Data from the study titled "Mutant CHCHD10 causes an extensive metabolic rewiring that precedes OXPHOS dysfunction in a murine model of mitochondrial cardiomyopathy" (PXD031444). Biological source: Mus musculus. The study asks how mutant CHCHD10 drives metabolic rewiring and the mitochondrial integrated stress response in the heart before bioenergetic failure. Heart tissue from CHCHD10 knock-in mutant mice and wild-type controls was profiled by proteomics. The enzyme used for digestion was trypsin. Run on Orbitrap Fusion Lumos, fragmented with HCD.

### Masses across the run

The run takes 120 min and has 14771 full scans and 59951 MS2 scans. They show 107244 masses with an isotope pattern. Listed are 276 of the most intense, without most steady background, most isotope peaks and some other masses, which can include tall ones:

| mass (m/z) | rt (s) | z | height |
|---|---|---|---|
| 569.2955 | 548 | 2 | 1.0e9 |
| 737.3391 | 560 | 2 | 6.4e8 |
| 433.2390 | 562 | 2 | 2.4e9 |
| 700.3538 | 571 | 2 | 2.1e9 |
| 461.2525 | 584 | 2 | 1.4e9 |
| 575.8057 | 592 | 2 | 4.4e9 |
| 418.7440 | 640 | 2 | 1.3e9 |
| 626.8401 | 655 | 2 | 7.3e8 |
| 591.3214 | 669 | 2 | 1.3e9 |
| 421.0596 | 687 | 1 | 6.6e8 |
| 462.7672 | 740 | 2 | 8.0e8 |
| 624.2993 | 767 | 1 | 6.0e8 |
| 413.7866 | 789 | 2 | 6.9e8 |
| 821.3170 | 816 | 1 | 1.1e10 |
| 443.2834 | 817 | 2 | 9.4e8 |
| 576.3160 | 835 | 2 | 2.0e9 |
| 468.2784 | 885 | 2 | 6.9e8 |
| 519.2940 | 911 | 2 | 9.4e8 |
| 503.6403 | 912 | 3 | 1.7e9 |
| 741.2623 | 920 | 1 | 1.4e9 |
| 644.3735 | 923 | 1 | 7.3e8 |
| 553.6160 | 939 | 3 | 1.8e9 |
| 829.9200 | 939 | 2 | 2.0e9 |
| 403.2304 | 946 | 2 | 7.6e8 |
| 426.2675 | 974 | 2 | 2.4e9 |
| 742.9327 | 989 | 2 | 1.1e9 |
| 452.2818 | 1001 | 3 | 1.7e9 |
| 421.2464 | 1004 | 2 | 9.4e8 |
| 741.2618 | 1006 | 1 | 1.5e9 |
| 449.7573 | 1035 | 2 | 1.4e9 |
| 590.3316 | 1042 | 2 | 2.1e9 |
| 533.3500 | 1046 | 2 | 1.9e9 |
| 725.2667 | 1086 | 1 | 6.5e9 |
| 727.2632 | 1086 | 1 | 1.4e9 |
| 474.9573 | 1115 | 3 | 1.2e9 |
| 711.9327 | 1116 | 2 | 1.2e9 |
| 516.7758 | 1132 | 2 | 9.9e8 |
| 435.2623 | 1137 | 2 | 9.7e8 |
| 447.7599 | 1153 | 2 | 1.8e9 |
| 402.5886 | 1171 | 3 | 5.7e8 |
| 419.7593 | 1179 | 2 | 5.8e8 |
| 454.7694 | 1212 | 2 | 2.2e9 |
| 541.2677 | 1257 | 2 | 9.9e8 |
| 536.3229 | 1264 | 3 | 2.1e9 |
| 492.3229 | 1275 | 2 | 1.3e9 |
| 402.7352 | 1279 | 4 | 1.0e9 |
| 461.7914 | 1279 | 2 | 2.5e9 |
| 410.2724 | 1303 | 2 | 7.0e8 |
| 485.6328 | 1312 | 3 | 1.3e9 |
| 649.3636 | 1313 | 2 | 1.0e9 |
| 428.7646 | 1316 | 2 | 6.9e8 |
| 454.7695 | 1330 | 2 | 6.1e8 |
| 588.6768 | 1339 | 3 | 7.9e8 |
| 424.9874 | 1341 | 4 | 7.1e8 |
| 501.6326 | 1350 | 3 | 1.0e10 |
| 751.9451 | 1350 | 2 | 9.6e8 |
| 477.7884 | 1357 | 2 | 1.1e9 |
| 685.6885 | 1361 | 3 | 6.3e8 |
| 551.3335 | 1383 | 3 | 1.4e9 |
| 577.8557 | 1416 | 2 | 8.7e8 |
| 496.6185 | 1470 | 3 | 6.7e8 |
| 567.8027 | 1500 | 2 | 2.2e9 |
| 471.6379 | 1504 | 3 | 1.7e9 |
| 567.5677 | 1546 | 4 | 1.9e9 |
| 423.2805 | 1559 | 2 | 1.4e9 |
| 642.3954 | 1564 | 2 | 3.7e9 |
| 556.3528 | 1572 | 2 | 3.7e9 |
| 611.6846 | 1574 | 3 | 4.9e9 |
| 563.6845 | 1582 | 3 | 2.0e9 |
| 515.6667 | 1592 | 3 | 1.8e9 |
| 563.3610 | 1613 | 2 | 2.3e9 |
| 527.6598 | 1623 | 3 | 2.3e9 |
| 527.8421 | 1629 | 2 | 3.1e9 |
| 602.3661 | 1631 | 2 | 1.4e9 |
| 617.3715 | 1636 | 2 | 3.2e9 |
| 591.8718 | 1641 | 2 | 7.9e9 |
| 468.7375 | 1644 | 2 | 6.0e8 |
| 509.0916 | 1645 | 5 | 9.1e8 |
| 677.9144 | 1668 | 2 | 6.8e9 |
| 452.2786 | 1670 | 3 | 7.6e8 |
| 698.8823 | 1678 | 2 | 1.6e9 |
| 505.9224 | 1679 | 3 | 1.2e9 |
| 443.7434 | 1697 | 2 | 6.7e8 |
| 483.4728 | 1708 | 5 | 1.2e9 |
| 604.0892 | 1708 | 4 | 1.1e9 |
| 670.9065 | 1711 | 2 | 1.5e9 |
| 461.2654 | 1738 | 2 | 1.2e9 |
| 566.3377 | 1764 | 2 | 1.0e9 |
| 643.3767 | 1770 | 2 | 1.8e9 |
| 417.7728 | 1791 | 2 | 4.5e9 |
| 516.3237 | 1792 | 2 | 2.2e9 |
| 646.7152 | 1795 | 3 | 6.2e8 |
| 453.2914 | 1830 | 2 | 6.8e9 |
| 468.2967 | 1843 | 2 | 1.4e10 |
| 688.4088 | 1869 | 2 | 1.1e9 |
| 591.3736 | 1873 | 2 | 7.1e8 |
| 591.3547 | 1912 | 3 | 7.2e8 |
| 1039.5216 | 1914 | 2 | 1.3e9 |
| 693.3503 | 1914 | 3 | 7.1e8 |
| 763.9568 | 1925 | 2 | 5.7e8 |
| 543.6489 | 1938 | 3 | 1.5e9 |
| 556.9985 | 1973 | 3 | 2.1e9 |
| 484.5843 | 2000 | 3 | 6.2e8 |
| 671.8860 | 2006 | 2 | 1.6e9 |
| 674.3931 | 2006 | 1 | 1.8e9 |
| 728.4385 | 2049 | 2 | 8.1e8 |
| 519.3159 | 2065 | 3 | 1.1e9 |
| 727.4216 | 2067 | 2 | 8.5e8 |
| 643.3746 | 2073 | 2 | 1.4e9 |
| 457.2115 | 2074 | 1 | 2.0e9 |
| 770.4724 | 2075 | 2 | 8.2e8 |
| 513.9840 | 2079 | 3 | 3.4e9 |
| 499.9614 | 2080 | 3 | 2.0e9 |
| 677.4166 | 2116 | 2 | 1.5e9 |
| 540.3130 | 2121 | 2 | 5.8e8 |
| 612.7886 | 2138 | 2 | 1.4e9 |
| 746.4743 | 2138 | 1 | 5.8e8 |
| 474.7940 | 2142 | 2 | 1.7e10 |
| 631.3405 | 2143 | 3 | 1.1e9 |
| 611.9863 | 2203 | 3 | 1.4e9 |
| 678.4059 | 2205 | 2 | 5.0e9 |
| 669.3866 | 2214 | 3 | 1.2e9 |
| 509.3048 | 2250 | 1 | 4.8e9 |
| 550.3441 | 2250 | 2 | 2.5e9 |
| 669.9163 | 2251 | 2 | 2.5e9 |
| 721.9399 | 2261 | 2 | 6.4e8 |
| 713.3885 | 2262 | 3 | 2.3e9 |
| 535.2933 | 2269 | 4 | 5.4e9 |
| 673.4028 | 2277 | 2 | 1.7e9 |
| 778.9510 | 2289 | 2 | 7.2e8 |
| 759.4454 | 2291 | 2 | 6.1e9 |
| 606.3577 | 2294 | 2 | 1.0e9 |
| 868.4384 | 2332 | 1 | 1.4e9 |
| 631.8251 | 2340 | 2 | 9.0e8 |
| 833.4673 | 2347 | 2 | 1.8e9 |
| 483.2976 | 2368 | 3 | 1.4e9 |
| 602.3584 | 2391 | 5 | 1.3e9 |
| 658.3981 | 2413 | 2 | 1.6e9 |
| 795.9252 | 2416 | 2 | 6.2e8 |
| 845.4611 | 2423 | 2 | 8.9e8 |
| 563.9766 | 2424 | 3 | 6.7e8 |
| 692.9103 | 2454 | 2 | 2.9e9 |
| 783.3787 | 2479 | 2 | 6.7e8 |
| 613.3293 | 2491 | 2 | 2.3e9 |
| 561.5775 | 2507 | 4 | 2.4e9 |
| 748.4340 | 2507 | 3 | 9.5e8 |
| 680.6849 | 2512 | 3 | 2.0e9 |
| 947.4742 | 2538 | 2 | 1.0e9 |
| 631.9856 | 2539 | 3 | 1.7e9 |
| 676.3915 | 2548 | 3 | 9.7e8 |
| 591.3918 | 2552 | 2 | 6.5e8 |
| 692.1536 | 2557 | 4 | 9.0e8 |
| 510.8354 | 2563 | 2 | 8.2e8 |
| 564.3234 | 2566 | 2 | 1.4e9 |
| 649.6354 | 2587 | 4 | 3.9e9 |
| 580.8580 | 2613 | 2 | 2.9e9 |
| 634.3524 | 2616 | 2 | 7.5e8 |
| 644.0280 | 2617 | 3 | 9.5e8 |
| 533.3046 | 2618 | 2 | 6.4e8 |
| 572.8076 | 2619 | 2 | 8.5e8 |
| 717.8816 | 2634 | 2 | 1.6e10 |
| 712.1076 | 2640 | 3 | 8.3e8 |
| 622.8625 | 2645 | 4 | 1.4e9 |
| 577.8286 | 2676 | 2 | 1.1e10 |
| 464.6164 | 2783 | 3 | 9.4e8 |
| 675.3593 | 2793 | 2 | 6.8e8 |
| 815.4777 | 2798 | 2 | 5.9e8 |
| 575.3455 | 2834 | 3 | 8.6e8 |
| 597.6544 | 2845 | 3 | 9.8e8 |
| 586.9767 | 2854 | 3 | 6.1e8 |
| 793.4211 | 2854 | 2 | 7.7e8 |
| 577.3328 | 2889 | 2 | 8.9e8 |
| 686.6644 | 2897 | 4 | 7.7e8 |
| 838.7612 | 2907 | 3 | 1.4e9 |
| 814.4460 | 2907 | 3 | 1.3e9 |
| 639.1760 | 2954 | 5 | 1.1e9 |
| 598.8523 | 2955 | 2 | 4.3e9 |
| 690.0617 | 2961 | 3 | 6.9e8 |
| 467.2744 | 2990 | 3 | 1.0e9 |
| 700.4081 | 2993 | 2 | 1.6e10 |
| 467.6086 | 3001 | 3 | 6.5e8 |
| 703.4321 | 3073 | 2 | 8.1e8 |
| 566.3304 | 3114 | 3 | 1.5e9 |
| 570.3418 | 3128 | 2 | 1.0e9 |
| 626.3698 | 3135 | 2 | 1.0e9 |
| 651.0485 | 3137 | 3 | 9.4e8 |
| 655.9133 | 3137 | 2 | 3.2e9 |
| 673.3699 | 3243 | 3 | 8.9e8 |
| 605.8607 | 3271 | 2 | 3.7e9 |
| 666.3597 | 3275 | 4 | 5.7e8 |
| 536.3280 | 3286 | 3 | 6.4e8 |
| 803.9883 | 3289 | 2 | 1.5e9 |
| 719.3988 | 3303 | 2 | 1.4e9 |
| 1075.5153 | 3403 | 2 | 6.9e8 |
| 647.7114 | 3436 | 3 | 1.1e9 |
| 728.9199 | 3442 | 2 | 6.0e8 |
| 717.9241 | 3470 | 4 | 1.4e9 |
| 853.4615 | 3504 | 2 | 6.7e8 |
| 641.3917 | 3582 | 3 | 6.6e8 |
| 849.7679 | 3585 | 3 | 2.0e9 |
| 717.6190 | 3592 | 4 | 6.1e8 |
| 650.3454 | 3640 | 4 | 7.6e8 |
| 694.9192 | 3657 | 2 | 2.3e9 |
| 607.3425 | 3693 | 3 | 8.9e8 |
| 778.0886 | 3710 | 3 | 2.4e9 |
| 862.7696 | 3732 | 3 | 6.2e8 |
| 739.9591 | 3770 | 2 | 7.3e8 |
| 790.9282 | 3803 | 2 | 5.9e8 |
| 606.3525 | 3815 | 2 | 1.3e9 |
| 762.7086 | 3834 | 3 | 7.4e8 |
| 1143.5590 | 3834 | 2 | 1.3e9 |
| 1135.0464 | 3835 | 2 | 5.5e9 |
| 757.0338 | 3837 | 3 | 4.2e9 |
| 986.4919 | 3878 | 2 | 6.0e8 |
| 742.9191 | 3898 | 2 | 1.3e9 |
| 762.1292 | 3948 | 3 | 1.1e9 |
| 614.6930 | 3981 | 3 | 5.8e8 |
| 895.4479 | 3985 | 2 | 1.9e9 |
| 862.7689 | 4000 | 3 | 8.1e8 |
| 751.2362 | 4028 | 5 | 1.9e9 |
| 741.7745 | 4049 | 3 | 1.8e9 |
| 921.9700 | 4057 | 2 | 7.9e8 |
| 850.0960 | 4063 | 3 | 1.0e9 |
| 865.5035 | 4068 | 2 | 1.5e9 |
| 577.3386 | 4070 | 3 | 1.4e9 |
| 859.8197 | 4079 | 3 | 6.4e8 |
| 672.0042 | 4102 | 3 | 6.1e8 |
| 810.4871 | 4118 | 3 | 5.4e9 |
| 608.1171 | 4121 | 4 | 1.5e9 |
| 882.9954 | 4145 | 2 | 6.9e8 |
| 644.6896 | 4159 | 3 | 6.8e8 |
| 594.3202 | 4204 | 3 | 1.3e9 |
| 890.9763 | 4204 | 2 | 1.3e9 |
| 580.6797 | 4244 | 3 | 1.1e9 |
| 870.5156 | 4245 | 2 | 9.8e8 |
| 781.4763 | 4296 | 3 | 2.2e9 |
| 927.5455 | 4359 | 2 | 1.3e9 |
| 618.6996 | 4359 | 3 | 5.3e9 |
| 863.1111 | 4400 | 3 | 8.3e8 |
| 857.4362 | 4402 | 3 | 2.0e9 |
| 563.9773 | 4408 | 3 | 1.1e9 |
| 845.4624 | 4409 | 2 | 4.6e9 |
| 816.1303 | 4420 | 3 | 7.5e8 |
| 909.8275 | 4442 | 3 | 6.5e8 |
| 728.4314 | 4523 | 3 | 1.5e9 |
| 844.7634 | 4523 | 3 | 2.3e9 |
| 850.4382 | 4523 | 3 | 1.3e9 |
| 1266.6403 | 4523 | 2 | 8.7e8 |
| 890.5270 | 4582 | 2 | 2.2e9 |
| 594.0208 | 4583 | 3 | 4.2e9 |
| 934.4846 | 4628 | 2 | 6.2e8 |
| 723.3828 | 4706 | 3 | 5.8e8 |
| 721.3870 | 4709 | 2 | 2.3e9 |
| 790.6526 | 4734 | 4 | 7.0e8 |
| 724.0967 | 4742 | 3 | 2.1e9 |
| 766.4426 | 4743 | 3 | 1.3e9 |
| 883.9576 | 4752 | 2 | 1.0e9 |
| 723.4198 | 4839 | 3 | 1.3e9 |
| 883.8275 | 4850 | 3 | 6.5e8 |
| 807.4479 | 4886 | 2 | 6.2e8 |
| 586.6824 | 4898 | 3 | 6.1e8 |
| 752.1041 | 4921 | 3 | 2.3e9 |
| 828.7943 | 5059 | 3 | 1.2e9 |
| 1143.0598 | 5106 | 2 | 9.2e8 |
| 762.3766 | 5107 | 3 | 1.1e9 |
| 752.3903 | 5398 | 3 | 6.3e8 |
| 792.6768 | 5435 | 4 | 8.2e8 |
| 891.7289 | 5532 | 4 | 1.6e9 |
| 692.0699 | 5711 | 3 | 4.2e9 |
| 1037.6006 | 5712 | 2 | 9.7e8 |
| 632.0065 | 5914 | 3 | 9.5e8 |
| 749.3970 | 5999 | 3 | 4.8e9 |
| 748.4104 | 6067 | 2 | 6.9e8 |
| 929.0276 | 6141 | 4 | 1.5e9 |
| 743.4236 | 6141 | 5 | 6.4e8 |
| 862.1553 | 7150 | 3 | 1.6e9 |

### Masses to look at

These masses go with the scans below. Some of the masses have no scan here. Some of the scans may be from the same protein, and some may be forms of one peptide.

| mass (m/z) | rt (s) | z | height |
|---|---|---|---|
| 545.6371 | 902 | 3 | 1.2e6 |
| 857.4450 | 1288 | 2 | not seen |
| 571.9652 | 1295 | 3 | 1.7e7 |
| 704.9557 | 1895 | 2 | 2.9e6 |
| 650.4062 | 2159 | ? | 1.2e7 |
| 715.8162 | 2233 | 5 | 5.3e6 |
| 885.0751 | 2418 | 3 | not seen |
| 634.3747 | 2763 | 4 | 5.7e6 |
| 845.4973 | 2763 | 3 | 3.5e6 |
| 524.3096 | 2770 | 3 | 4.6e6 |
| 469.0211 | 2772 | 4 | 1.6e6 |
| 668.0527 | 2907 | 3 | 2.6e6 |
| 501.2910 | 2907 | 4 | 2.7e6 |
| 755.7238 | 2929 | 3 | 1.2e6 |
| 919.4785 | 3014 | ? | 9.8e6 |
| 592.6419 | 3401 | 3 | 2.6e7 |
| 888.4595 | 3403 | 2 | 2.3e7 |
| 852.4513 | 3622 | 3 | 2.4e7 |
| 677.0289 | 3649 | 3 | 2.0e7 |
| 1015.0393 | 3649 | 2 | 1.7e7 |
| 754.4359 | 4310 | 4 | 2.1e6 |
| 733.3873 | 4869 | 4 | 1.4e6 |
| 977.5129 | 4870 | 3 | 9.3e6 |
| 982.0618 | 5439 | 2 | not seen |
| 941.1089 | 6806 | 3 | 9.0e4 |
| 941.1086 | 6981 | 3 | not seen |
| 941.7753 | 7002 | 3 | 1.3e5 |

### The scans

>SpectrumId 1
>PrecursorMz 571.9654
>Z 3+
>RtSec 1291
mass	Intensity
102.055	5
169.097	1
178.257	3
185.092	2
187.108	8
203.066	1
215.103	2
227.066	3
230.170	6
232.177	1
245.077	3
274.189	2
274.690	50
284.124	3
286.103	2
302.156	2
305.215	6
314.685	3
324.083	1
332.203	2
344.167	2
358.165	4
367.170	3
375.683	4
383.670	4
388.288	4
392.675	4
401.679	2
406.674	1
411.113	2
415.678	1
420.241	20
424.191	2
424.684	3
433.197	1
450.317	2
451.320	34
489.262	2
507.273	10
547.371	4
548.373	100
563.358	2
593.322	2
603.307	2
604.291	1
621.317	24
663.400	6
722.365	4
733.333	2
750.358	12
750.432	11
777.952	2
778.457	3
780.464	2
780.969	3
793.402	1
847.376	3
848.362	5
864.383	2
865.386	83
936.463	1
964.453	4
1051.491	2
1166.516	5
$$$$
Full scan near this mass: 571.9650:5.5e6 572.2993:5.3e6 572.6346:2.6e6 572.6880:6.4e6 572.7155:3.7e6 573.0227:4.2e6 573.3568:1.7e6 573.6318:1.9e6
Best hit: [TMTpro]-DSNEDVSDPK[TMTpro]
Probability correct: 0.99
Source protein: von Willebrand factor A domain-containing protein 8 (Vwa8, Q8CC88)
Fragment annotation:
102.06  immonium E
169.10  internal VS-H2O
187.11  internal VS
203.07  internal SD
215.10  internal DV
227.07  internal ED-H2O
245.08  internal ED
274.69  y2²⁺
305.22  whole tag
332.20  y3²⁺
420.24  b1
451.32  y1
489.26  b2-H2O
507.27  b2
548.37  y2
593.32  a3
603.31  b3-H2O
604.29  b3-NH3
621.32  b3
663.40  y3
722.37  a4
733.33  b4-NH3
750.36  b4
750.43  y4
847.38  b5-H2O
848.36  b5-NH3
865.39  b5
936.46  a6
964.45  b6
1051.49  b7
1166.52  b8

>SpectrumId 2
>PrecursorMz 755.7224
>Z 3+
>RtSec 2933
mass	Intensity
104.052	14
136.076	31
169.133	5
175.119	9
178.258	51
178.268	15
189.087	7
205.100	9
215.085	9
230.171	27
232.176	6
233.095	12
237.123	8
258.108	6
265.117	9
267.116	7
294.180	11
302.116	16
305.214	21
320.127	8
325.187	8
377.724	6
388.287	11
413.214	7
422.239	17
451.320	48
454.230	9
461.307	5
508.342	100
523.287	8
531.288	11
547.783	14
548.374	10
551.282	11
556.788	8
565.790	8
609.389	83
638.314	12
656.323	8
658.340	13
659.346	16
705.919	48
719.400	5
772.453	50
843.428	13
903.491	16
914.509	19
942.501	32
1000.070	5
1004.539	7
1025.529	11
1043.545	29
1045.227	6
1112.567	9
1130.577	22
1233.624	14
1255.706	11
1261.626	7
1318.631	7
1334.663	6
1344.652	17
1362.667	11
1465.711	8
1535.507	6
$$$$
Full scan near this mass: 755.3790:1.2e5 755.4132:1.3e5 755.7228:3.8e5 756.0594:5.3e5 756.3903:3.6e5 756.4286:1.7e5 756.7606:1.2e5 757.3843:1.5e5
Best hit: SSSLRQPSVTSMTMYTGK[TMTpro]
Probability correct: 0.99
Source protein: von Willebrand factor A domain-containing protein 8 (Vwa8, Q8CC88)
Fragment annotation:
104.05  immonium M
136.08  immonium Y
189.09  internal TS
205.10  internal MT-CO
215.09  internal MT-H2O
233.10  internal MT
237.12  internal YT-CO
265.12  internal YT
302.12  internal TSM-H2O
305.21  whole tag
320.13  internal TSM
377.72  y4-H2O²⁺
413.21  b8-H2O²⁺
451.32  y1
508.34  y2
531.29  b5
556.79  b11-H2O²⁺
565.79  b11²⁺
609.39  y3
659.35  b6
772.45  y4
843.43  b8
903.49  y5
914.51  a9
942.50  b9
1004.54  y6
1025.53  b10-H2O
1043.55  b10
1112.57  b11-H2O
1130.58  b11
1233.62  a12
1261.63  b12
1334.66  a13
1344.65  b13-H2O
1362.67  b13

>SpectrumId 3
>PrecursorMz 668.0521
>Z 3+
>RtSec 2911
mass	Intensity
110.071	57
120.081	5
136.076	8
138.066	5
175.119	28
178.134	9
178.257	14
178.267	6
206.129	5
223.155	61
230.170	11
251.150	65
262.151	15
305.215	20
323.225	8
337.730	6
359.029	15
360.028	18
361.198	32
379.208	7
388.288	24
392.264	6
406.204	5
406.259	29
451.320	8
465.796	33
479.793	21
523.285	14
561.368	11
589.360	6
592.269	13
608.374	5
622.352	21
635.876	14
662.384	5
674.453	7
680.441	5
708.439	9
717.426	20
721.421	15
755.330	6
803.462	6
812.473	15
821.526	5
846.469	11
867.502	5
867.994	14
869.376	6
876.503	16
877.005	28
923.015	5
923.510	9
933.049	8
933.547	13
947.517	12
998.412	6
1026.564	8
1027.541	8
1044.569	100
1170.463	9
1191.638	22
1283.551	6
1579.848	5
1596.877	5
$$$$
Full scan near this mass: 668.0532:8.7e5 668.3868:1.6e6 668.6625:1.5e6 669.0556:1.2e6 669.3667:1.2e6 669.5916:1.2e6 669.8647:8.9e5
Best hit: HLQK[TMTpro]FPTEGLSSVVR
Probability correct: 0.99
Source protein: von Willebrand factor A domain-containing protein 8 (Vwa8, Q8CC88)
Fragment annotation:
110.07  immonium H
120.08  immonium F
175.12  y1
223.16  a2
251.15  b2
305.22  whole tag
361.20  b3-H2O
379.21  b3
406.26  b4²⁺
479.79  b5²⁺
561.37  internal QK[TMTpro]
674.45  internal LQK[TMTpro]
708.44  internal QK[TMTpro]F
717.43  y7
803.46  y12-H2O²⁺
812.47  y12²⁺
821.53  internal LQK[TMTpro]F
846.47  y8
867.50  y13-H2O²⁺
867.99  y13-NH3²⁺
876.50  y13²⁺
877.01  y13²⁺ 13C
933.05  y14²⁺
933.55  y14²⁺ 13C
947.52  y9
1026.56  y10-H2O
1027.54  y10-NH3
1044.57  y10
1191.64  y11

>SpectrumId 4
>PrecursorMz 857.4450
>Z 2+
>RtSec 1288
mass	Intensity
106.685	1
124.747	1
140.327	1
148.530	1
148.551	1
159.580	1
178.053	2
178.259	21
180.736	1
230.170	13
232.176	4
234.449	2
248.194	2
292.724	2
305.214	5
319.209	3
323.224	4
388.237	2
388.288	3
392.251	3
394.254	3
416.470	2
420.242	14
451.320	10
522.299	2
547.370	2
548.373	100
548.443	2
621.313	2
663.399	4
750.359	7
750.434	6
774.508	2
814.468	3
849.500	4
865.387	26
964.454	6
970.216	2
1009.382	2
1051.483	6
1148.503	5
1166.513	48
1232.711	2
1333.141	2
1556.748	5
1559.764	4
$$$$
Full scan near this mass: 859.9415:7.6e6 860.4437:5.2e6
Same neutral mass as scan 1, at another charge and at about the same time. Recurring here: that scan's b5, b6, b7, b8, y1, y2, y3 and y4.
Best hit: [TMTpro]-DSNEDVSDPK[TMTpro]
Probability correct: 0.99
Source protein: von Willebrand factor A domain-containing protein 8 (Vwa8, Q8CC88)
Fragment annotation:
305.21  whole tag
392.25  a1
420.24  b1
451.32  y1
548.37  y2
621.31  b3
663.40  y3
750.36  b4
750.43  y4
849.50  y5
865.39  b5
964.45  b6
1051.48  b7
1148.50  b8-H2O
1166.51  b8

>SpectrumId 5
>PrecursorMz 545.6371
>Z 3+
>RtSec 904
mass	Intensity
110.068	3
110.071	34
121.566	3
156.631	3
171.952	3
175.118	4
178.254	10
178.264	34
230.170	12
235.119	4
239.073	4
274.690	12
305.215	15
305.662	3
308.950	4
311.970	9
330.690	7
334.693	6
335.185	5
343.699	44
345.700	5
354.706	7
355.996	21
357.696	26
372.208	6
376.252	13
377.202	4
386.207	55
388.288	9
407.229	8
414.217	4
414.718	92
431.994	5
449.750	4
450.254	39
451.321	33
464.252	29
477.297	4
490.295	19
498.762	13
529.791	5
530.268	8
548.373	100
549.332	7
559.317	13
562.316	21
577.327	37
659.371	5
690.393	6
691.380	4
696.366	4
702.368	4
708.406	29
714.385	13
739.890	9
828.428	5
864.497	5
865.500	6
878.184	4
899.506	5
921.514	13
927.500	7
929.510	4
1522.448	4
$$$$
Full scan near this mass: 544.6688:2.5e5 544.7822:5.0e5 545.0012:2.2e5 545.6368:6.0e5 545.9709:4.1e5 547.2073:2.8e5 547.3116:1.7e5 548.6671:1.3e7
Best hit: [TMTpro]-ANSHGGVC[Carbamidomethyl]PK[TMTpro]
Probability correct: 0.99
Source protein: Disintegrin and metalloproteinase domain-containing protein 17 (Adam17, Q9Z0F8)
Fragment annotation:
110.07  immonium H
274.69  y2²⁺
305.22  whole tag
354.71  y3²⁺
357.70  b4²⁺
376.25  b1
377.20  b5-H2O²⁺
386.21  b5²⁺
414.72  b6²⁺
451.32  y1
464.25  b7²⁺
490.30  b2
529.79  y7²⁺
548.37  y2
549.33  a3
559.32  b3-H2O
577.33  b3
690.39  y3-H2O
691.38  y3-NH3
708.41  y3
714.39  b4
828.43  b6
864.50  y5
865.50  y5 13C
899.51  a7
921.51  y6
927.50  b7

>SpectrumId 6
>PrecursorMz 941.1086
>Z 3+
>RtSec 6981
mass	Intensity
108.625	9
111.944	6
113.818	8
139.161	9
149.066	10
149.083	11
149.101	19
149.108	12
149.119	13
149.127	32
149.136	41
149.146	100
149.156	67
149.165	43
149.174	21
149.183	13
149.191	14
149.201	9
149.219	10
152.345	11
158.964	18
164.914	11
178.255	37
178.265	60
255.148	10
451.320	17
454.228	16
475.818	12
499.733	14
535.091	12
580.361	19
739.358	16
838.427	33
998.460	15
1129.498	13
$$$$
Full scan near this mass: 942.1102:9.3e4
Best hit: [TMTpro]-SM[Oxidation]EAVC[Carbamidomethyl]MVMEAFENYEEK[TMTpro]
Probability correct: 0.90
Source protein: von Willebrand factor A domain-containing protein 8 (Vwa8, Q8CC88)
Fragment annotation:
451.32  y1
580.36  y2
739.36  b4
838.43  b5
998.46  b6
1129.50  b7

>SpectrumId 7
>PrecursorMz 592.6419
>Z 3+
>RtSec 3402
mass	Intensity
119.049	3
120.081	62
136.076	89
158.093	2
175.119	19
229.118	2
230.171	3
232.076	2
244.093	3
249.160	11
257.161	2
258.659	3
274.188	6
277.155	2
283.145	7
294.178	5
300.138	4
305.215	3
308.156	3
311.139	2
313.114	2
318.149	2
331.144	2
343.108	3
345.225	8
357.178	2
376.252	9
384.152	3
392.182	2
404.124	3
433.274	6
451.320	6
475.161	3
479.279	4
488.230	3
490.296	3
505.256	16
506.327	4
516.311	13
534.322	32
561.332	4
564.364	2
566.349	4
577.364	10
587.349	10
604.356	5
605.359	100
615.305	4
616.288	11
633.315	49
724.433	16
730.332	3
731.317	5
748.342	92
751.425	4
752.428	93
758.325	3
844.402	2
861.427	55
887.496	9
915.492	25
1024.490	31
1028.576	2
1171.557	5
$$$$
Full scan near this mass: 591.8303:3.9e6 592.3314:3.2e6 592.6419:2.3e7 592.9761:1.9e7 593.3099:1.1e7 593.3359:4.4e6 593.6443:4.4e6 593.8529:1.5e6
Best hit: [TMTpro]-AGTAFYIDQC[Carbamidomethyl]AVR
Probability correct: 0.99
Source protein: von Willebrand factor A domain-containing protein 8 (Vwa8, Q8CC88)
Fragment annotation:
120.08  immonium F
136.08  immonium Y
158.09  y1-NH3
175.12  y1
229.12  internal ID
232.08  internal C[Carbamidomethyl]A
244.09  internal DQ
249.16  internal YI-CO
257.16  y2-NH3
274.19  y2
277.16  internal YI
283.15  internal FY-CO
305.22  whole tag
311.14  internal FY
331.14  internal C[Carbamidomethyl]AV
345.23  y3
357.18  internal IDQ
376.25  b1
392.18  internal YID
404.12  internal DQC[Carbamidomethyl]
433.27  b2
475.16  internal DQC[Carbamidomethyl]A
488.23  y4-NH3
505.26  y4
506.33  a3
516.31  b3-H2O
534.32  b3
577.36  a4
587.35  b4-H2O
605.36  b4
616.29  y5-NH3
633.32  y5
724.43  a5
730.33  y6-H2O
731.32  y6-NH3
748.34  y6
752.43  b5
844.40  y7-NH3
861.43  y7
887.50  a6
915.49  b6
1024.49  y8
1028.58  b7
1171.56  y9

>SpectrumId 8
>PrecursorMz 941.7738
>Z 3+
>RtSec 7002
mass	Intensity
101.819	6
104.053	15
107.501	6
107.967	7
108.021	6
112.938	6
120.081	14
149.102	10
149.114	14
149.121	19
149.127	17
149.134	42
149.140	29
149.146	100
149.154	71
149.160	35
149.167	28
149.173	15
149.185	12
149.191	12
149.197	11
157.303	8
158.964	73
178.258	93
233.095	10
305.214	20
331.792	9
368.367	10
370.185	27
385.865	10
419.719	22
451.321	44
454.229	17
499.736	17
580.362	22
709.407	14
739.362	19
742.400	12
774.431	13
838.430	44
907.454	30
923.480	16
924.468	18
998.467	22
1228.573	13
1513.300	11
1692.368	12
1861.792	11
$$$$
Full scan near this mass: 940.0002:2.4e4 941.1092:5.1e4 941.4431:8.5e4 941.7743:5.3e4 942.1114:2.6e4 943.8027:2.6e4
Best hit: [TMTpro]-SM[Oxidation]EAVC[Carbamidomethyl]MVMEAFENYEEK[TMTpro] picked at isotope +2
Probability correct: 0.75
Alternatives: [TMTpro]-SM[Oxidation]EAVC[Carbamidomethyl]MVMEAFEN[Deamidated]YEEK[TMTpro] picked at isotope +1 [0.15]
Source protein: von Willebrand factor A domain-containing protein 8 (Vwa8, Q8CC88)
Fragment annotation (first sequence):
104.05  immonium M
120.08  immonium F
305.21  whole tag
451.32  y1
580.36  y2
709.41  y3
739.36  b4
774.43  b5-CH4SO
838.43  b5
998.47  b6
1228.57  b8

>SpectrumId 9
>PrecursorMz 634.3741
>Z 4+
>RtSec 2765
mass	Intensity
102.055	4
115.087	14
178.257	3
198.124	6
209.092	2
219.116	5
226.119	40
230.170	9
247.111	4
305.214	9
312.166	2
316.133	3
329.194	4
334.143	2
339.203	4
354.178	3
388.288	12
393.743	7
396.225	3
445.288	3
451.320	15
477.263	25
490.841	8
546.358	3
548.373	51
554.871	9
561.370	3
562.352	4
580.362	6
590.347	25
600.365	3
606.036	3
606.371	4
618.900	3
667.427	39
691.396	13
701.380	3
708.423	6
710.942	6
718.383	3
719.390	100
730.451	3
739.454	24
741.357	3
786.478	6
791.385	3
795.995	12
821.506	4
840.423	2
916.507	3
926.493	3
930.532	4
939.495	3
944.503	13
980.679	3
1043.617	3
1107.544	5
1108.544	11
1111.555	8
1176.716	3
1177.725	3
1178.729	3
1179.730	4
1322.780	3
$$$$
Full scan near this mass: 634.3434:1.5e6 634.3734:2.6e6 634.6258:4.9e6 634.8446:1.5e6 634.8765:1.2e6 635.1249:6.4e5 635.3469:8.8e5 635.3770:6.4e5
Best hit: [TMTpro]-GDLEPQLGSPQQK[TMTpro]PK[TMTpro]
Probability correct: 0.99
Source protein: von Willebrand factor A domain-containing protein 8 (Vwa8, Q8CC88)
Fragment annotation:
102.06  immonium E
198.12  internal PQ-CO
226.12  internal PQ
305.21  whole tag
339.20  internal PQL
354.18  internal PQQ
396.23  internal PQLG
445.29  y6³⁺
451.32  y1
477.26  b2
490.84  y3²⁺
546.36  y4-NH3²⁺
548.37  y2
554.87  y4²⁺
561.37  internal QK[TMTpro]
562.35  a3
590.35  b3
606.04  y11³⁺
606.37  y11³⁺ 13C
618.90  y5²⁺
667.43  y6²⁺
691.40  a4
701.38  b4-H2O
710.94  y7²⁺
719.39  b4
730.45  y8-H2O²⁺
739.45  y8²⁺
786.48  internal PQQK[TMTpro]
796.00  y9²⁺
916.51  a6
926.49  b6-H2O
944.50  b6
980.68  y3
Likely interfering peptide: [TMTpro]-FC[Carbamidomethyl]EVVPGR, charge 2, m/z 634.34; its peaks: y3 329.19, b3 741.36, b4 840.42, b5 939.50

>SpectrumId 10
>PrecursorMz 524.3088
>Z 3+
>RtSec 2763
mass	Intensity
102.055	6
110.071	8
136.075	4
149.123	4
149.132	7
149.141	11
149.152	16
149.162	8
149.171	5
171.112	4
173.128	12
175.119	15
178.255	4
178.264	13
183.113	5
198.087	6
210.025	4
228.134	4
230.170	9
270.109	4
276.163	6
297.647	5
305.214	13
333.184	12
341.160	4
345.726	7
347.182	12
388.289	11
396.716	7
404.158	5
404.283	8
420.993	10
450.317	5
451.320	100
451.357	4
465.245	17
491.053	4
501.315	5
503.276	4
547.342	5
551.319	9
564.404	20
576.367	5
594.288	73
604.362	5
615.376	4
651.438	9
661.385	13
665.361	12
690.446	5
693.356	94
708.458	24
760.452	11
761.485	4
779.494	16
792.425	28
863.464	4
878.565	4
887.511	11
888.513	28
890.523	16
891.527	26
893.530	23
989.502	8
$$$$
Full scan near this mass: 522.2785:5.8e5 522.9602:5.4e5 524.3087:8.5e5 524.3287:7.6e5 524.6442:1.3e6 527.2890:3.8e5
Best hit: [TMTpro]-C[Carbamidomethyl]EVVAGSLK[TMTpro]
Probability correct: 0.99
Source protein: von Willebrand factor A domain-containing protein 8 (Vwa8, Q8CC88)
Fragment annotation:
102.06  immonium E
171.11  internal VA
228.13  internal VAG
305.21  whole tag
345.73  y4-H2O²⁺
451.32  y1
465.25  b1
564.40  y2
594.29  b2
651.44  y3
665.36  a3
690.45  y4-H2O
693.36  b3
708.46  y4
761.49  y5-H2O
779.49  y5
792.43  b4
863.46  b5
878.57  y6
989.50  b7-H2O

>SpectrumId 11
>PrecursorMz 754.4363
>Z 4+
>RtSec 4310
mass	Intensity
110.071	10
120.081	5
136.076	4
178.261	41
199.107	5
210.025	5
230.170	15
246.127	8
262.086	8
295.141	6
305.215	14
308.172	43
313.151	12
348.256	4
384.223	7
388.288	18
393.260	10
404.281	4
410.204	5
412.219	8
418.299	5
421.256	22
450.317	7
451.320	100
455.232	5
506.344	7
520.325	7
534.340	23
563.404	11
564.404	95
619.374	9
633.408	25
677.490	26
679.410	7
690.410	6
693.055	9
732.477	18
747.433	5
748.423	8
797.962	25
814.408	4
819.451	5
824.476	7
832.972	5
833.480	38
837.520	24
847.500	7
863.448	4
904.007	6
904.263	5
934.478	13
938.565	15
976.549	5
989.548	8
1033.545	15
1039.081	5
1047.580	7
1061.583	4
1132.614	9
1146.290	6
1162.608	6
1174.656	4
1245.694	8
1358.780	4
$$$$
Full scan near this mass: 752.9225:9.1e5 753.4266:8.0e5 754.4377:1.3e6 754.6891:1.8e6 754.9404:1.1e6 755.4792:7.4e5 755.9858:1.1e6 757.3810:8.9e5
Best hit: LGHILVVDEADK[TMTpro]APTNVTC[Carbamidomethyl]ILK[TMTpro]
Probability correct: 0.99
Source protein: von Willebrand factor A domain-containing protein 8 (Vwa8, Q8CC88)
Fragment annotation:
110.07  immonium H
199.11  internal PT
262.09  internal TC[Carbamidomethyl]
295.14  internal PTN-H2O
305.22  whole tag
308.17  b3
313.15  internal PTN
393.26  a4
412.22  internal PTNV
421.26  b4
451.32  y1
506.34  a5
534.34  b5
564.40  y2
619.37  internal ADK[TMTpro]
633.41  b6
677.49  y3
690.41  internal ADK[TMTpro]A
693.06  b17³⁺
732.48  b7
797.96  b12²⁺
824.48  b13-H2O²⁺
833.48  b13²⁺
837.52  y4
847.50  b8
938.57  y5
976.55  b9
989.55  b16²⁺
1039.08  b17²⁺
1047.58  b10
1162.61  b11

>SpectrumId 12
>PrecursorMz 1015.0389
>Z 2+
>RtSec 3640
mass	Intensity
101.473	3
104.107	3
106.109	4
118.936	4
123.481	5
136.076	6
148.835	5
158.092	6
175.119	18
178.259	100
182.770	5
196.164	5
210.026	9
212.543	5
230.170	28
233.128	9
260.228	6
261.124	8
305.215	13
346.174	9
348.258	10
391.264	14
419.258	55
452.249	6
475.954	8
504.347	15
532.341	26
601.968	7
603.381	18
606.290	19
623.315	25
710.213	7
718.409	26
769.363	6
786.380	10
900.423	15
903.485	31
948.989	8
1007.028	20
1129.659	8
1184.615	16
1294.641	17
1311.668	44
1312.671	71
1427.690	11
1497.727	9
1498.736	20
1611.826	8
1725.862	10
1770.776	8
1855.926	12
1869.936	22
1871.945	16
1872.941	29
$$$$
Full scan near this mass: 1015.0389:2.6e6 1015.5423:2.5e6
Best hit: [TMTpro]-NLADQGIINYPYSTR
Probability correct: 0.99
Source protein: von Willebrand factor A domain-containing protein 8 (Vwa8, Q8CC88)
Fragment annotation:
136.08  immonium Y
158.09  y1-NH3
175.12  y1
233.13  internal YP-CO
261.12  internal YP
305.22  whole tag
346.17  y3-NH3
391.26  a1
419.26  b1
504.35  a2
532.34  b2
603.38  b3
606.29  y5-NH3
623.32  y5
718.41  b4
786.38  y6
900.42  y7
903.49  b6
1129.66  b8
1294.64  y11-NH3
1311.67  y11
1312.67  y11 13C
1497.73  y13

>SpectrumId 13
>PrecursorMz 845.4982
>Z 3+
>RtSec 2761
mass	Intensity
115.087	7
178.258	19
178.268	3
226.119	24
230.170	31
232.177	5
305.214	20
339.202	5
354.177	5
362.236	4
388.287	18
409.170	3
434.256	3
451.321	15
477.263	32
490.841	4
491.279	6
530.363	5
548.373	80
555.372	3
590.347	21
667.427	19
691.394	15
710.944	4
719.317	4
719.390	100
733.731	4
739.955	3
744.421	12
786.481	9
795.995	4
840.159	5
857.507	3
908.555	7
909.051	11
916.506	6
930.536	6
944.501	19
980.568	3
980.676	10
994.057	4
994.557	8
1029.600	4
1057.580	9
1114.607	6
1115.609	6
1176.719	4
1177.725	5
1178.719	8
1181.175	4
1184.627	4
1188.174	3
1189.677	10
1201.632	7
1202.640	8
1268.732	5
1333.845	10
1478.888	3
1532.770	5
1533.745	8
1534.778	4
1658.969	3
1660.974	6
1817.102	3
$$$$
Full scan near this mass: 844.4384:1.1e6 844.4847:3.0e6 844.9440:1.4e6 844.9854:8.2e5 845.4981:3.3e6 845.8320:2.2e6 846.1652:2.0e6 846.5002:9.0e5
The same neutral mass as scan 9, in a different charge state and at about the same time. Recurring here: that scan's b6, y1, y2, y3, y3²⁺, y6²⁺, y7²⁺ and y9²⁺.
Best hit: [TMTpro]-GDLEPQLGSPQQK[TMTpro]PK[TMTpro]
Probability correct: 0.99
Source protein: von Willebrand factor A domain-containing protein 8 (Vwa8, Q8CC88)
Fragment annotation:
226.12  internal PQ
305.21  whole tag
339.20  internal PQL
354.18  internal PQQ
362.24  b1
451.32  y1
477.26  b2
490.84  y3²⁺
530.36  y2-H2O
548.37  y2
590.35  b3
667.43  y6²⁺
691.39  a4
710.94  y7²⁺
719.39  b4
786.48  internal PQQK[TMTpro]
796.00  y9²⁺
908.56  y11²⁺
909.05  y11²⁺ 13C
916.51  a6
944.50  b6
980.68  y3
994.06  b13²⁺
994.56  b13²⁺ 13C
1057.58  b7
1114.61  b8
1115.61  b8 13C
1201.63  b9
1202.64  b9 13C
1333.85  y6

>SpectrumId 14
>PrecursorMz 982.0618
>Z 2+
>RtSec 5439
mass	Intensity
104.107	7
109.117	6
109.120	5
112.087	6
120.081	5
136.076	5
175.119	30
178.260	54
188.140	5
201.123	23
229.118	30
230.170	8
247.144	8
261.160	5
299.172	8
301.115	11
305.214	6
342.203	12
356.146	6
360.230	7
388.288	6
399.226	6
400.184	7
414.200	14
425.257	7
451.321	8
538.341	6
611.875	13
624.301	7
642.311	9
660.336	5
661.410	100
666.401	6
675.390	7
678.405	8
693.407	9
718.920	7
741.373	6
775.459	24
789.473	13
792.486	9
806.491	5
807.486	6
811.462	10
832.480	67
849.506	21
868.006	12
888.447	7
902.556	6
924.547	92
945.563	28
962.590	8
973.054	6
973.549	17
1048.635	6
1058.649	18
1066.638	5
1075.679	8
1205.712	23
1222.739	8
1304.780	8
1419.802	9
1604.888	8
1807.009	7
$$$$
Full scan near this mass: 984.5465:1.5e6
Best hit: DLLGQDVFLIGPPGPLRR
Probability correct: 0.99
Source protein: von Willebrand factor A domain-containing protein 8 (Vwa8, Q8CC88)
Fragment annotation:
112.09  immonium R-NH3
120.08  immonium F
175.12  y1
201.12  a2
229.12  b2
247.14  internal VF
261.16  internal FL
299.17  internal LGQ
301.12  internal GQD
342.20  b3
360.23  internal VFL
399.23  b4
400.18  internal GQDV
414.20  internal LGQD
538.34  y10²⁺
611.88  y11²⁺
624.30  b6-H2O
642.31  b6
661.41  y12²⁺
678.41  y6-NH3
718.92  y13²⁺
741.37  b7
775.46  y7-NH3
792.49  y7
811.46  y15²⁺
832.48  y8-NH3
849.51  y8
868.01  y16²⁺
888.45  b8
924.55  y17²⁺
945.56  y9-NH3
962.59  y9
973.05  precursor-H2O²⁺
973.55  precursor-NH3²⁺
1058.65  y10-NH3
1075.68  y10
1205.71  y11-NH3
1222.74  y11
1304.78  y12-NH3
1419.80  y13-NH3
1604.89  y15-NH3

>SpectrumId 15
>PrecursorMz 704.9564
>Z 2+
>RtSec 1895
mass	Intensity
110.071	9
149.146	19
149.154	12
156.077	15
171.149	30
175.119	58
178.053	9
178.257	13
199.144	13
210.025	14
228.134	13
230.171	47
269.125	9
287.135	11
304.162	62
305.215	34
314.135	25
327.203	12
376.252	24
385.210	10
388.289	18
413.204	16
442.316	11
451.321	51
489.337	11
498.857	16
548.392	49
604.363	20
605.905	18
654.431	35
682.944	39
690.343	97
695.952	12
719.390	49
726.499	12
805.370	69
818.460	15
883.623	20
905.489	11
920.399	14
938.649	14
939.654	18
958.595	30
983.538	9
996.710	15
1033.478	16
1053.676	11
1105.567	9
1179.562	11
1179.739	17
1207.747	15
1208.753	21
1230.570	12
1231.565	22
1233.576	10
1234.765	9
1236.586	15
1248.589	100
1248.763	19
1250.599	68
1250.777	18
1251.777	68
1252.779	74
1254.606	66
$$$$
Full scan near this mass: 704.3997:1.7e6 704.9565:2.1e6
Best hit: TPDVLK[TMTpro]K[TMTpro]
Probability correct: 0.99
Source protein: Stress-induced-phosphoprotein 1 (Stip1, Q60864)
Fragment annotation:
305.22  whole tag
314.14  b3
385.21  a4
413.20  b4
451.32  y1
548.39  y4²⁺
605.91  y5²⁺
654.43  y6²⁺
695.95  precursor-H2O²⁺
883.62  y2
958.60  b6
996.71  y3

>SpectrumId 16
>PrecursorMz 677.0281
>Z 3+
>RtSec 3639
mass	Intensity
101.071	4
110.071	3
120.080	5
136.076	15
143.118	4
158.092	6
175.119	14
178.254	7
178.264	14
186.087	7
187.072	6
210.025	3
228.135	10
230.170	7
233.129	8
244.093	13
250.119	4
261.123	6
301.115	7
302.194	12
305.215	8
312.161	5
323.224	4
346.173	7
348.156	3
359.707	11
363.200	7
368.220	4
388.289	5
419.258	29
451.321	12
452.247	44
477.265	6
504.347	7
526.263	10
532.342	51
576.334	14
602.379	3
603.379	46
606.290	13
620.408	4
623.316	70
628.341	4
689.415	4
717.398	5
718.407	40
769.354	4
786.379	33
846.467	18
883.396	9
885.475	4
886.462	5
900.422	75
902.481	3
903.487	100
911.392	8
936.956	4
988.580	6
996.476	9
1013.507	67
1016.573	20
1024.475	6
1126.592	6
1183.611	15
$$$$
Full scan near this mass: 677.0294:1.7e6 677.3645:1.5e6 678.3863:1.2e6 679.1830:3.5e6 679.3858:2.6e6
The same neutral mass as scan 12, in a different charge state and at about the same time. The peaks in common include that scan's b2, b3, b4, b6, y1, y5, y6 and y7.
Best hit: [TMTpro]-NLADQGIINYPYSTR
Probability correct: 0.99
Source protein: von Willebrand factor A domain-containing protein 8 (Vwa8, Q8CC88)
Fragment annotation:
101.07  immonium Q
136.08  immonium Y
158.09  y1-NH3
175.12  y1
186.09  internal QG
187.07  internal AD
228.14  internal IN
233.13  internal YP-CO
244.09  internal DQ
261.12  internal YP
301.12  internal DQG
305.22  whole tag
312.16  y5²⁺
346.17  y3-NH3
348.16  internal PYS
363.20  y3
419.26  b1
504.35  a2
526.26  y4
532.34  b2
603.38  b3
606.29  y5-NH3
623.32  y5
718.41  b4
769.35  y6-NH3
786.38  y6
846.47  b5
883.40  y7-NH3
885.48  b6-H2O
886.46  b6-NH3
900.42  y7
903.49  b6
988.58  a7
996.48  y8-NH3
1013.51  y8
1016.57  b7
1126.59  y9
1183.61  y10

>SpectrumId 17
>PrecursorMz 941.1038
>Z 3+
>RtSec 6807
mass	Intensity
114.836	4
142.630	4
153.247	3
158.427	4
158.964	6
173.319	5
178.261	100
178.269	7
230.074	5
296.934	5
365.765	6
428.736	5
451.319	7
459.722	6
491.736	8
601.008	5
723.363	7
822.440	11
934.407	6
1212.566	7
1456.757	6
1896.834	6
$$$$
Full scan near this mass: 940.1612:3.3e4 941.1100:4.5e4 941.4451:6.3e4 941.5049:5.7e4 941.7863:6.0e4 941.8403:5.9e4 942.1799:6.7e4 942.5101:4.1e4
Best hit: [TMTpro]-SMEAVC[Carbamidomethyl]MVM[Oxidation]EAFENYEEK[TMTpro]
Probability correct: 0.50
Alternatives: [TMTpro]-SMEAVC[Carbamidomethyl]M[Oxidation]VMEAFENYEEK[TMTpro] [0.10]
Source protein: von Willebrand factor A domain-containing protein 8 (Vwa8, Q8CC88), if the peptide is right
Fragment annotation (first sequence):
451.32  y1
723.36  b4
822.44  b5
1212.57  b8

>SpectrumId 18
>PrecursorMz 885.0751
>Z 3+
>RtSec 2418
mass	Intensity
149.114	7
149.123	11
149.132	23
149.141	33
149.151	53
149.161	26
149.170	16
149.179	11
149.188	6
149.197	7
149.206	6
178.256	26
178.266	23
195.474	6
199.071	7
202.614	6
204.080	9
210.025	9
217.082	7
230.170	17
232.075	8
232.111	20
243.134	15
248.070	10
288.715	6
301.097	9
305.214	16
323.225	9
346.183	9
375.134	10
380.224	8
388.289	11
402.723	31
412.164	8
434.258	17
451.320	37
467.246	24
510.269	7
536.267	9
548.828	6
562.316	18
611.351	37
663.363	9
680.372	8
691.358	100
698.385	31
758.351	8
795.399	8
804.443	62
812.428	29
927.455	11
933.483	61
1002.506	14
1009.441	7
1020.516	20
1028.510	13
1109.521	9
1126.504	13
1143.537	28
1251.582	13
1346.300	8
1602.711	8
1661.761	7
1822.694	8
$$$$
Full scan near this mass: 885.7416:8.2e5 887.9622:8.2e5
Best hit: [TMTpro]-EQELESC[Carbamidomethyl]AC[Carbamidomethyl]VDTDNSC[Carbamidomethyl]K[TMTpro]
Probability correct: 0.99
Source protein: Disintegrin and metalloproteinase domain-containing protein 17 (Adam17, Q9Z0F8)
Fragment annotation:
199.07  internal ES-H2O
204.08  internal C[Carbamidomethyl]A-CO
217.08  internal ES
232.08  internal C[Carbamidomethyl]A
243.13  internal EL
248.07  internal SC[Carbamidomethyl]
305.21  whole tag
375.13  internal C[Carbamidomethyl]VD
434.26  b1
451.32  y1
562.32  b2
611.35  y2
663.36  a3
680.37  y3-H2O
691.36  b3
698.39  y3
795.40  y4-NH3
804.44  b4
812.43  y4
927.46  y5
933.48  b5
1002.51  b6-H2O
1020.52  b6
1028.51  y6
1126.50  y7-NH3
1143.54  y7
1251.58  b8

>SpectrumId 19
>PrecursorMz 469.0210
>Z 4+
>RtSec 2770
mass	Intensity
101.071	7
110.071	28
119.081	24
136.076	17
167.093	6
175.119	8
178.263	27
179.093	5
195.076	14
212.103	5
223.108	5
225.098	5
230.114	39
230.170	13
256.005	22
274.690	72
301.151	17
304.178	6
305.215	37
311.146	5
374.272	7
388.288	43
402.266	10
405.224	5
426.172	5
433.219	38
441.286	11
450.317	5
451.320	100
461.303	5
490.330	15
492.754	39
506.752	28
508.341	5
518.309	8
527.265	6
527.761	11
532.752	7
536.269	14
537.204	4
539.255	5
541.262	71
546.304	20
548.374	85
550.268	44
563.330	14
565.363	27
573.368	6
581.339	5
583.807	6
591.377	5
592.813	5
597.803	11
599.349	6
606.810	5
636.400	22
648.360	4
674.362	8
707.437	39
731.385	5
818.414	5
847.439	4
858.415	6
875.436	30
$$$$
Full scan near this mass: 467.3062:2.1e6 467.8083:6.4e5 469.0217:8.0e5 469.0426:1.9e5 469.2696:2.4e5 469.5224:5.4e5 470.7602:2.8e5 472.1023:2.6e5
Best hit: RFELQGSGHSLLPK[TMTpro]
Probability correct: 0.99
Source protein: von Willebrand factor A domain-containing protein 8 (Vwa8, Q8CC88)
Fragment annotation:
101.07  immonium Q
110.07  immonium H
225.10  internal HS
274.69  y2²⁺
304.18  b2
305.22  whole tag
405.22  a3
433.22  b3
451.32  y1
506.75  b9²⁺
518.31  a4
541.26  b10-H2O²⁺
546.30  b4
548.37  y2
550.27  b10²⁺
563.33  y8-NH3²⁺
597.80  b11-H2O²⁺
606.81  b11²⁺
674.36  b5
731.39  b6
818.41  b7
847.44  a8
858.42  b8-NH3
875.44  b8

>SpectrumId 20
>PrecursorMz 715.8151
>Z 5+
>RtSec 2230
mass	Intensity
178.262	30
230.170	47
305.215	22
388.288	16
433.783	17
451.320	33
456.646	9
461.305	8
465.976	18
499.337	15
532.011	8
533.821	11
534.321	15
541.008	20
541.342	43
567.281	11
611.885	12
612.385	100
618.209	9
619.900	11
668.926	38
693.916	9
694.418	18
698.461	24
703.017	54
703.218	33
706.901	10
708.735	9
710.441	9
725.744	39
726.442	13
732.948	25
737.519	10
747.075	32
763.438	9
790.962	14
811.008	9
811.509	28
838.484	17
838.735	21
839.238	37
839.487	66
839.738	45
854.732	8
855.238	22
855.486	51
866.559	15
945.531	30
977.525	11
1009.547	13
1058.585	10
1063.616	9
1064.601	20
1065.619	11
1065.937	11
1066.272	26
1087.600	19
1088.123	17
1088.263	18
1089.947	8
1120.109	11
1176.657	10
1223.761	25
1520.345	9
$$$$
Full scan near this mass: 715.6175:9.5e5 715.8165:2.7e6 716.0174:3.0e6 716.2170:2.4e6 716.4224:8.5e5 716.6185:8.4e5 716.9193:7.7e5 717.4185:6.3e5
Best hit: [TMTpro]-K[TMTpro]EPK[TMTpro]PEPM[Oxidation]EEDLPENK[TMTpro]K[TMTpro]
Probability correct: 0.99
Source protein: Stress-induced-phosphoprotein 1 (Stip1, Q60864)
Fragment annotation:
305.22  whole tag
433.78  b2²⁺
451.32  y1
465.98  b4³⁺
499.34  y3²⁺
541.34  b6³⁺
612.39  y5²⁺
618.21  internal PM[Oxidation]EED
668.93  y6²⁺
698.46  b4²⁺
703.02  precursor-CH4SO⁵⁺
703.22  precursor-CH4SO⁵⁺ 13C
708.74  b10³⁺
726.44  y7²⁺
737.52  b1
747.08  b11³⁺
790.96  y8²⁺
811.51  b6²⁺
855.49  y9²⁺
866.56  b2
945.53  y11-CH4SO²⁺
977.53  y11²⁺
1120.11  b11²⁺
1176.66  b12²⁺
1223.76  y5

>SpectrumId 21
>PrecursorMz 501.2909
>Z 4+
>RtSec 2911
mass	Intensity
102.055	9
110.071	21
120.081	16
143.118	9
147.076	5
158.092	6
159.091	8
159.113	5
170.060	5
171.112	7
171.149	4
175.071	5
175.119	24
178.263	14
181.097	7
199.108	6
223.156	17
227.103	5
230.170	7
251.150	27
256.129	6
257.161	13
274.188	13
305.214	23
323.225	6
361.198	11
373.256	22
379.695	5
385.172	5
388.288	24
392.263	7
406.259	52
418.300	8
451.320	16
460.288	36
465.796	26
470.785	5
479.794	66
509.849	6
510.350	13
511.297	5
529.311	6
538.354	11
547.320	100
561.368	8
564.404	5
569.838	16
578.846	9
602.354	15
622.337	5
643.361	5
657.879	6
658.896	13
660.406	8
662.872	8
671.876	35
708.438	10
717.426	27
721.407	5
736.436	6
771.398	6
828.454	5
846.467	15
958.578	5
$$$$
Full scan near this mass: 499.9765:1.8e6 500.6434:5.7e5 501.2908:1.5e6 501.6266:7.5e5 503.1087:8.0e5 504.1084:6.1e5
Same neutral mass as scan 3, at another charge and at about the same time. Shared peaks include scan 3's b2, b4²⁺, b5²⁺, y1, y7 and y8.
Best hit: HLQK[TMTpro]FPTEGLSSVVR
Probability correct: 0.99
Source protein: von Willebrand factor A domain-containing protein 8 (Vwa8, Q8CC88)
Fragment annotation:
102.06  immonium E
110.07  immonium H
120.08  immonium F
143.12  internal GL-CO
147.08  internal SS-CO
158.09  y1-NH3
171.11  internal GL
175.07  internal SS
175.12  y1
181.10  internal PT-H2O
199.11  internal PT
223.16  a2
251.15  b2
257.16  y2-NH3
274.19  y2
305.21  whole tag
361.20  b3-H2O
373.26  y3
385.17  internal PTEG
406.26  b4²⁺
460.29  y4
470.79  b5-H2O²⁺
479.79  b5²⁺
529.31  y5-H2O
547.32  y5
561.37  internal QK[TMTpro]
569.84  b7-H2O²⁺
578.85  b7²⁺
643.36  b8²⁺
660.41  y6
662.87  b9-H2O²⁺
671.88  b9²⁺
708.44  internal QK[TMTpro]F
717.43  y7
828.45  y8-H2O
846.47  y8
958.58  b5

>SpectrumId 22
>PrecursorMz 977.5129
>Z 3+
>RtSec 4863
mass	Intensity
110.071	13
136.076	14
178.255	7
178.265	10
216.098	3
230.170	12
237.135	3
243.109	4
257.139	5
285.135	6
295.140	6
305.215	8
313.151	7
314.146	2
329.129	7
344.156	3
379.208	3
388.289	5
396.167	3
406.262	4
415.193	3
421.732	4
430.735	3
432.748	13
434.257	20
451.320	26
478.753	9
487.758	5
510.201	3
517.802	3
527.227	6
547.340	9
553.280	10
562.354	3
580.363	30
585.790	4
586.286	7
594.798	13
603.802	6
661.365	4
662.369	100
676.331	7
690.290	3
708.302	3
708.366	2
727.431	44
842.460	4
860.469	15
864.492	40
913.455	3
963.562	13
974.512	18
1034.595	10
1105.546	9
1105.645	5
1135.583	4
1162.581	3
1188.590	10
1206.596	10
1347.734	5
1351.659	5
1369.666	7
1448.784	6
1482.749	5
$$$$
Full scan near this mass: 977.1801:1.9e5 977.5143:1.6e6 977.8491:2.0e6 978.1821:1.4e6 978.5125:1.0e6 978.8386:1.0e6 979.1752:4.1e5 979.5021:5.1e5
Best hit: [TMTpro]-ELDPTNMTYITNQAAVHFEK[TMTpro]
Probability correct: 0.99
Source protein: Stress-induced-phosphoprotein 1 (Stip1, Q60864)
Fragment annotation:
110.07  immonium H
136.08  immonium Y
216.10  internal TN
237.14  internal VH
243.11  internal NQ
257.14  internal HF-CO
285.14  internal HF
295.14  internal PTN-H2O
305.22  whole tag
313.15  internal PTN
314.15  internal NQA
344.16  internal TNQ
379.21  internal AAVH
406.26  a1
415.19  internal TNQA
432.75  y4²⁺
434.26  b1
451.32  y1
510.20  internal NMTY
517.80  y6²⁺
547.34  b2
562.35  y2-H2O
580.36  y2
662.37  b3
708.30  internal PTNMTY
727.43  y3
842.46  b5-H2O
860.47  b5
864.49  y4
963.56  y5
974.51  b6
1034.60  y6
1105.55  b7
1188.59  b8-H2O
1206.60  b8
1347.73  y9
1351.66  b9-H2O
1369.67  b9
1448.78  y10
1482.75  b10

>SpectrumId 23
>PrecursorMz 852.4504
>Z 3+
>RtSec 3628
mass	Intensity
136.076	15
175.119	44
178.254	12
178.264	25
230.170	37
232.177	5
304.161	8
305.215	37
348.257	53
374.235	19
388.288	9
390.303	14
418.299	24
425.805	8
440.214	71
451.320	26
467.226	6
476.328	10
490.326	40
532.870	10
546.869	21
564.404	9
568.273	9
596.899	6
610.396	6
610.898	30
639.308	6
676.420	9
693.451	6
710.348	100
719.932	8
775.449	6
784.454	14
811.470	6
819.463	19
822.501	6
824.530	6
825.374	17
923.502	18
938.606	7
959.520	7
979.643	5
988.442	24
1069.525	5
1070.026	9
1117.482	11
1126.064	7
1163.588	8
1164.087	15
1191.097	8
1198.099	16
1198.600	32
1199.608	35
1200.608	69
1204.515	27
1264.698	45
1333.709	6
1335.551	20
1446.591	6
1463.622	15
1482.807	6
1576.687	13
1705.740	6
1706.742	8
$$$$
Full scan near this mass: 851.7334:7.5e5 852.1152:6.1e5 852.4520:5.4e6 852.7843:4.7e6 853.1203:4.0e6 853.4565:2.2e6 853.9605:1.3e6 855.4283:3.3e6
Best hit: [TMTpro]-LK[TMTpro]EIQMSEYDAATYER
Probability correct: 0.99
Source protein: von Willebrand factor A domain-containing protein 8 (Vwa8, Q8CC88)
Fragment annotation:
136.08  immonium Y
175.12  y1
304.16  y2
305.22  whole tag
390.30  a1
418.30  b1
425.81  b2²⁺
467.23  y3
490.33  b3²⁺
546.87  b4²⁺
568.27  y4
610.90  b5²⁺
639.31  y5
676.42  b6²⁺
710.35  y6
719.93  b7²⁺
775.45  b8-H2O²⁺
784.45  b8²⁺
825.37  y7
923.50  b10²⁺
979.64  b3
988.44  y8
1069.53  y15²⁺
1070.03  y15²⁺ 13C
1117.48  y9
1204.52  y10
1335.55  y11
1446.59  y12-NH3
1463.62  y12
1576.69  y13
1705.74  y14
1706.74  y14 13C

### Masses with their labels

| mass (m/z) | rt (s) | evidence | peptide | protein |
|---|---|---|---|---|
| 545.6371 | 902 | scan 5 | [TMTpro]-ANSHGGVC[Carbamidomethyl]PK[TMTpro] | Adam17 |
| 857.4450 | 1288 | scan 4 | [TMTpro]-DSNEDVSDPK[TMTpro] | Vwa8 |
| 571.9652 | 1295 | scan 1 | [TMTpro]-DSNEDVSDPK[TMTpro] | Vwa8 |
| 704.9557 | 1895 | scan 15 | TPDVLK[TMTpro]K[TMTpro] | Stip1 |
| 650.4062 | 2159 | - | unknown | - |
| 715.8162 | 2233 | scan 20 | [TMTpro]-K[TMTpro]EPK[TMTpro]PEPM[Oxidation]EEDLPENK[TMTpro]K[TMTpro] | Stip1 |
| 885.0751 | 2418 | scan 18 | [TMTpro]-EQELESC[Carbamidomethyl]AC[Carbamidomethyl]VDTDNSC[Carbamidomethyl]K[TMTpro] | Adam17 |
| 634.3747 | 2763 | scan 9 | [TMTpro]-GDLEPQLGSPQQK[TMTpro]PK[TMTpro] | Vwa8 |
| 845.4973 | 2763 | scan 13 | [TMTpro]-GDLEPQLGSPQQK[TMTpro]PK[TMTpro] | Vwa8 |
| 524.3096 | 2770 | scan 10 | [TMTpro]-C[Carbamidomethyl]EVVAGSLK[TMTpro] | Vwa8 |
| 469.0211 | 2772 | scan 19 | RFELQGSGHSLLPK[TMTpro] | Vwa8 |
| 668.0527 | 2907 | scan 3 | HLQK[TMTpro]FPTEGLSSVVR | Vwa8 |
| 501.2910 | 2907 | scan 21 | HLQK[TMTpro]FPTEGLSSVVR | Vwa8 |
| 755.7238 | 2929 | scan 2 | SSSLRQPSVTSMTMYTGK[TMTpro] | Vwa8 |
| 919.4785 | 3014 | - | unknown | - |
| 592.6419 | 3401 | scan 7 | [TMTpro]-AGTAFYIDQC[Carbamidomethyl]AVR | Vwa8 |
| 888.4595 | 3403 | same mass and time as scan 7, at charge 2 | [TMTpro]-AGTAFYIDQC[Carbamidomethyl]AVR | Vwa8 |
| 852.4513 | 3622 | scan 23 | [TMTpro]-LK[TMTpro]EIQMSEYDAATYER | Vwa8 |
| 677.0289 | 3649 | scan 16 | [TMTpro]-NLADQGIINYPYSTR | Vwa8 |
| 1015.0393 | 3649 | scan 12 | [TMTpro]-NLADQGIINYPYSTR | Vwa8 |
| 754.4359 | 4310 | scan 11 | LGHILVVDEADK[TMTpro]APTNVTC[Carbamidomethyl]ILK[TMTpro] | Vwa8 |
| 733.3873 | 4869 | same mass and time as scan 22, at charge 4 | [TMTpro]-ELDPTNMTYITNQAAVHFEK[TMTpro] | Stip1 |
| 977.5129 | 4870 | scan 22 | [TMTpro]-ELDPTNMTYITNQAAVHFEK[TMTpro] | Stip1 |
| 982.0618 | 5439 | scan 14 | DLLGQDVFLIGPPGPLRR | Vwa8 |
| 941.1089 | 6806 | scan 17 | [TMTpro]-SMEAVC[Carbamidomethyl]MVM[Oxidation]EAFENYEEK[TMTpro] (only a guess) | Vwa8, if the peptide is right |
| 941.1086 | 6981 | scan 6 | [TMTpro]-SM[Oxidation]EAVC[Carbamidomethyl]MVMEAFENYEEK[TMTpro] | Vwa8 |
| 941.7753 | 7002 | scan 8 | [TMTpro]-SM[Oxidation]EAVC[Carbamidomethyl]MVMEAFENYEEK[TMTpro] picked at isotope +2 (uncertain) | Vwa8 |

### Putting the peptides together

- Scans 1, 2, 3, 4, 6, 7, 8, 9, 10, 11, 12, 13, 14, 16, 19, 21 and 23: 12 peptides of von Willebrand factor A domain-containing protein 8 (Vwa8, Q8CC88). These scans cover residues 99-116, 152-164, 360-373, 723-731, 839-860, 963-977, 985-999, 1387-1404, 1543-1552, 1627-1642, 1699-1713 and 1738-1755 of its 1905 residues. Scan 17 may belong here too.
- Scans 5 and 18: 2 peptides of Disintegrin and metalloproteinase domain-containing protein 17 (Adam17, Q9Z0F8). These scans cover residues 358-367 and 585-601 of its 827 residues.
- Scans 15, 20 and 22: 3 peptides of Stress-induced-phosphoprotein 1 (Stip1, Q60864). These scans cover residues 207-223, 253-272 and 332-338 of its 543 residues.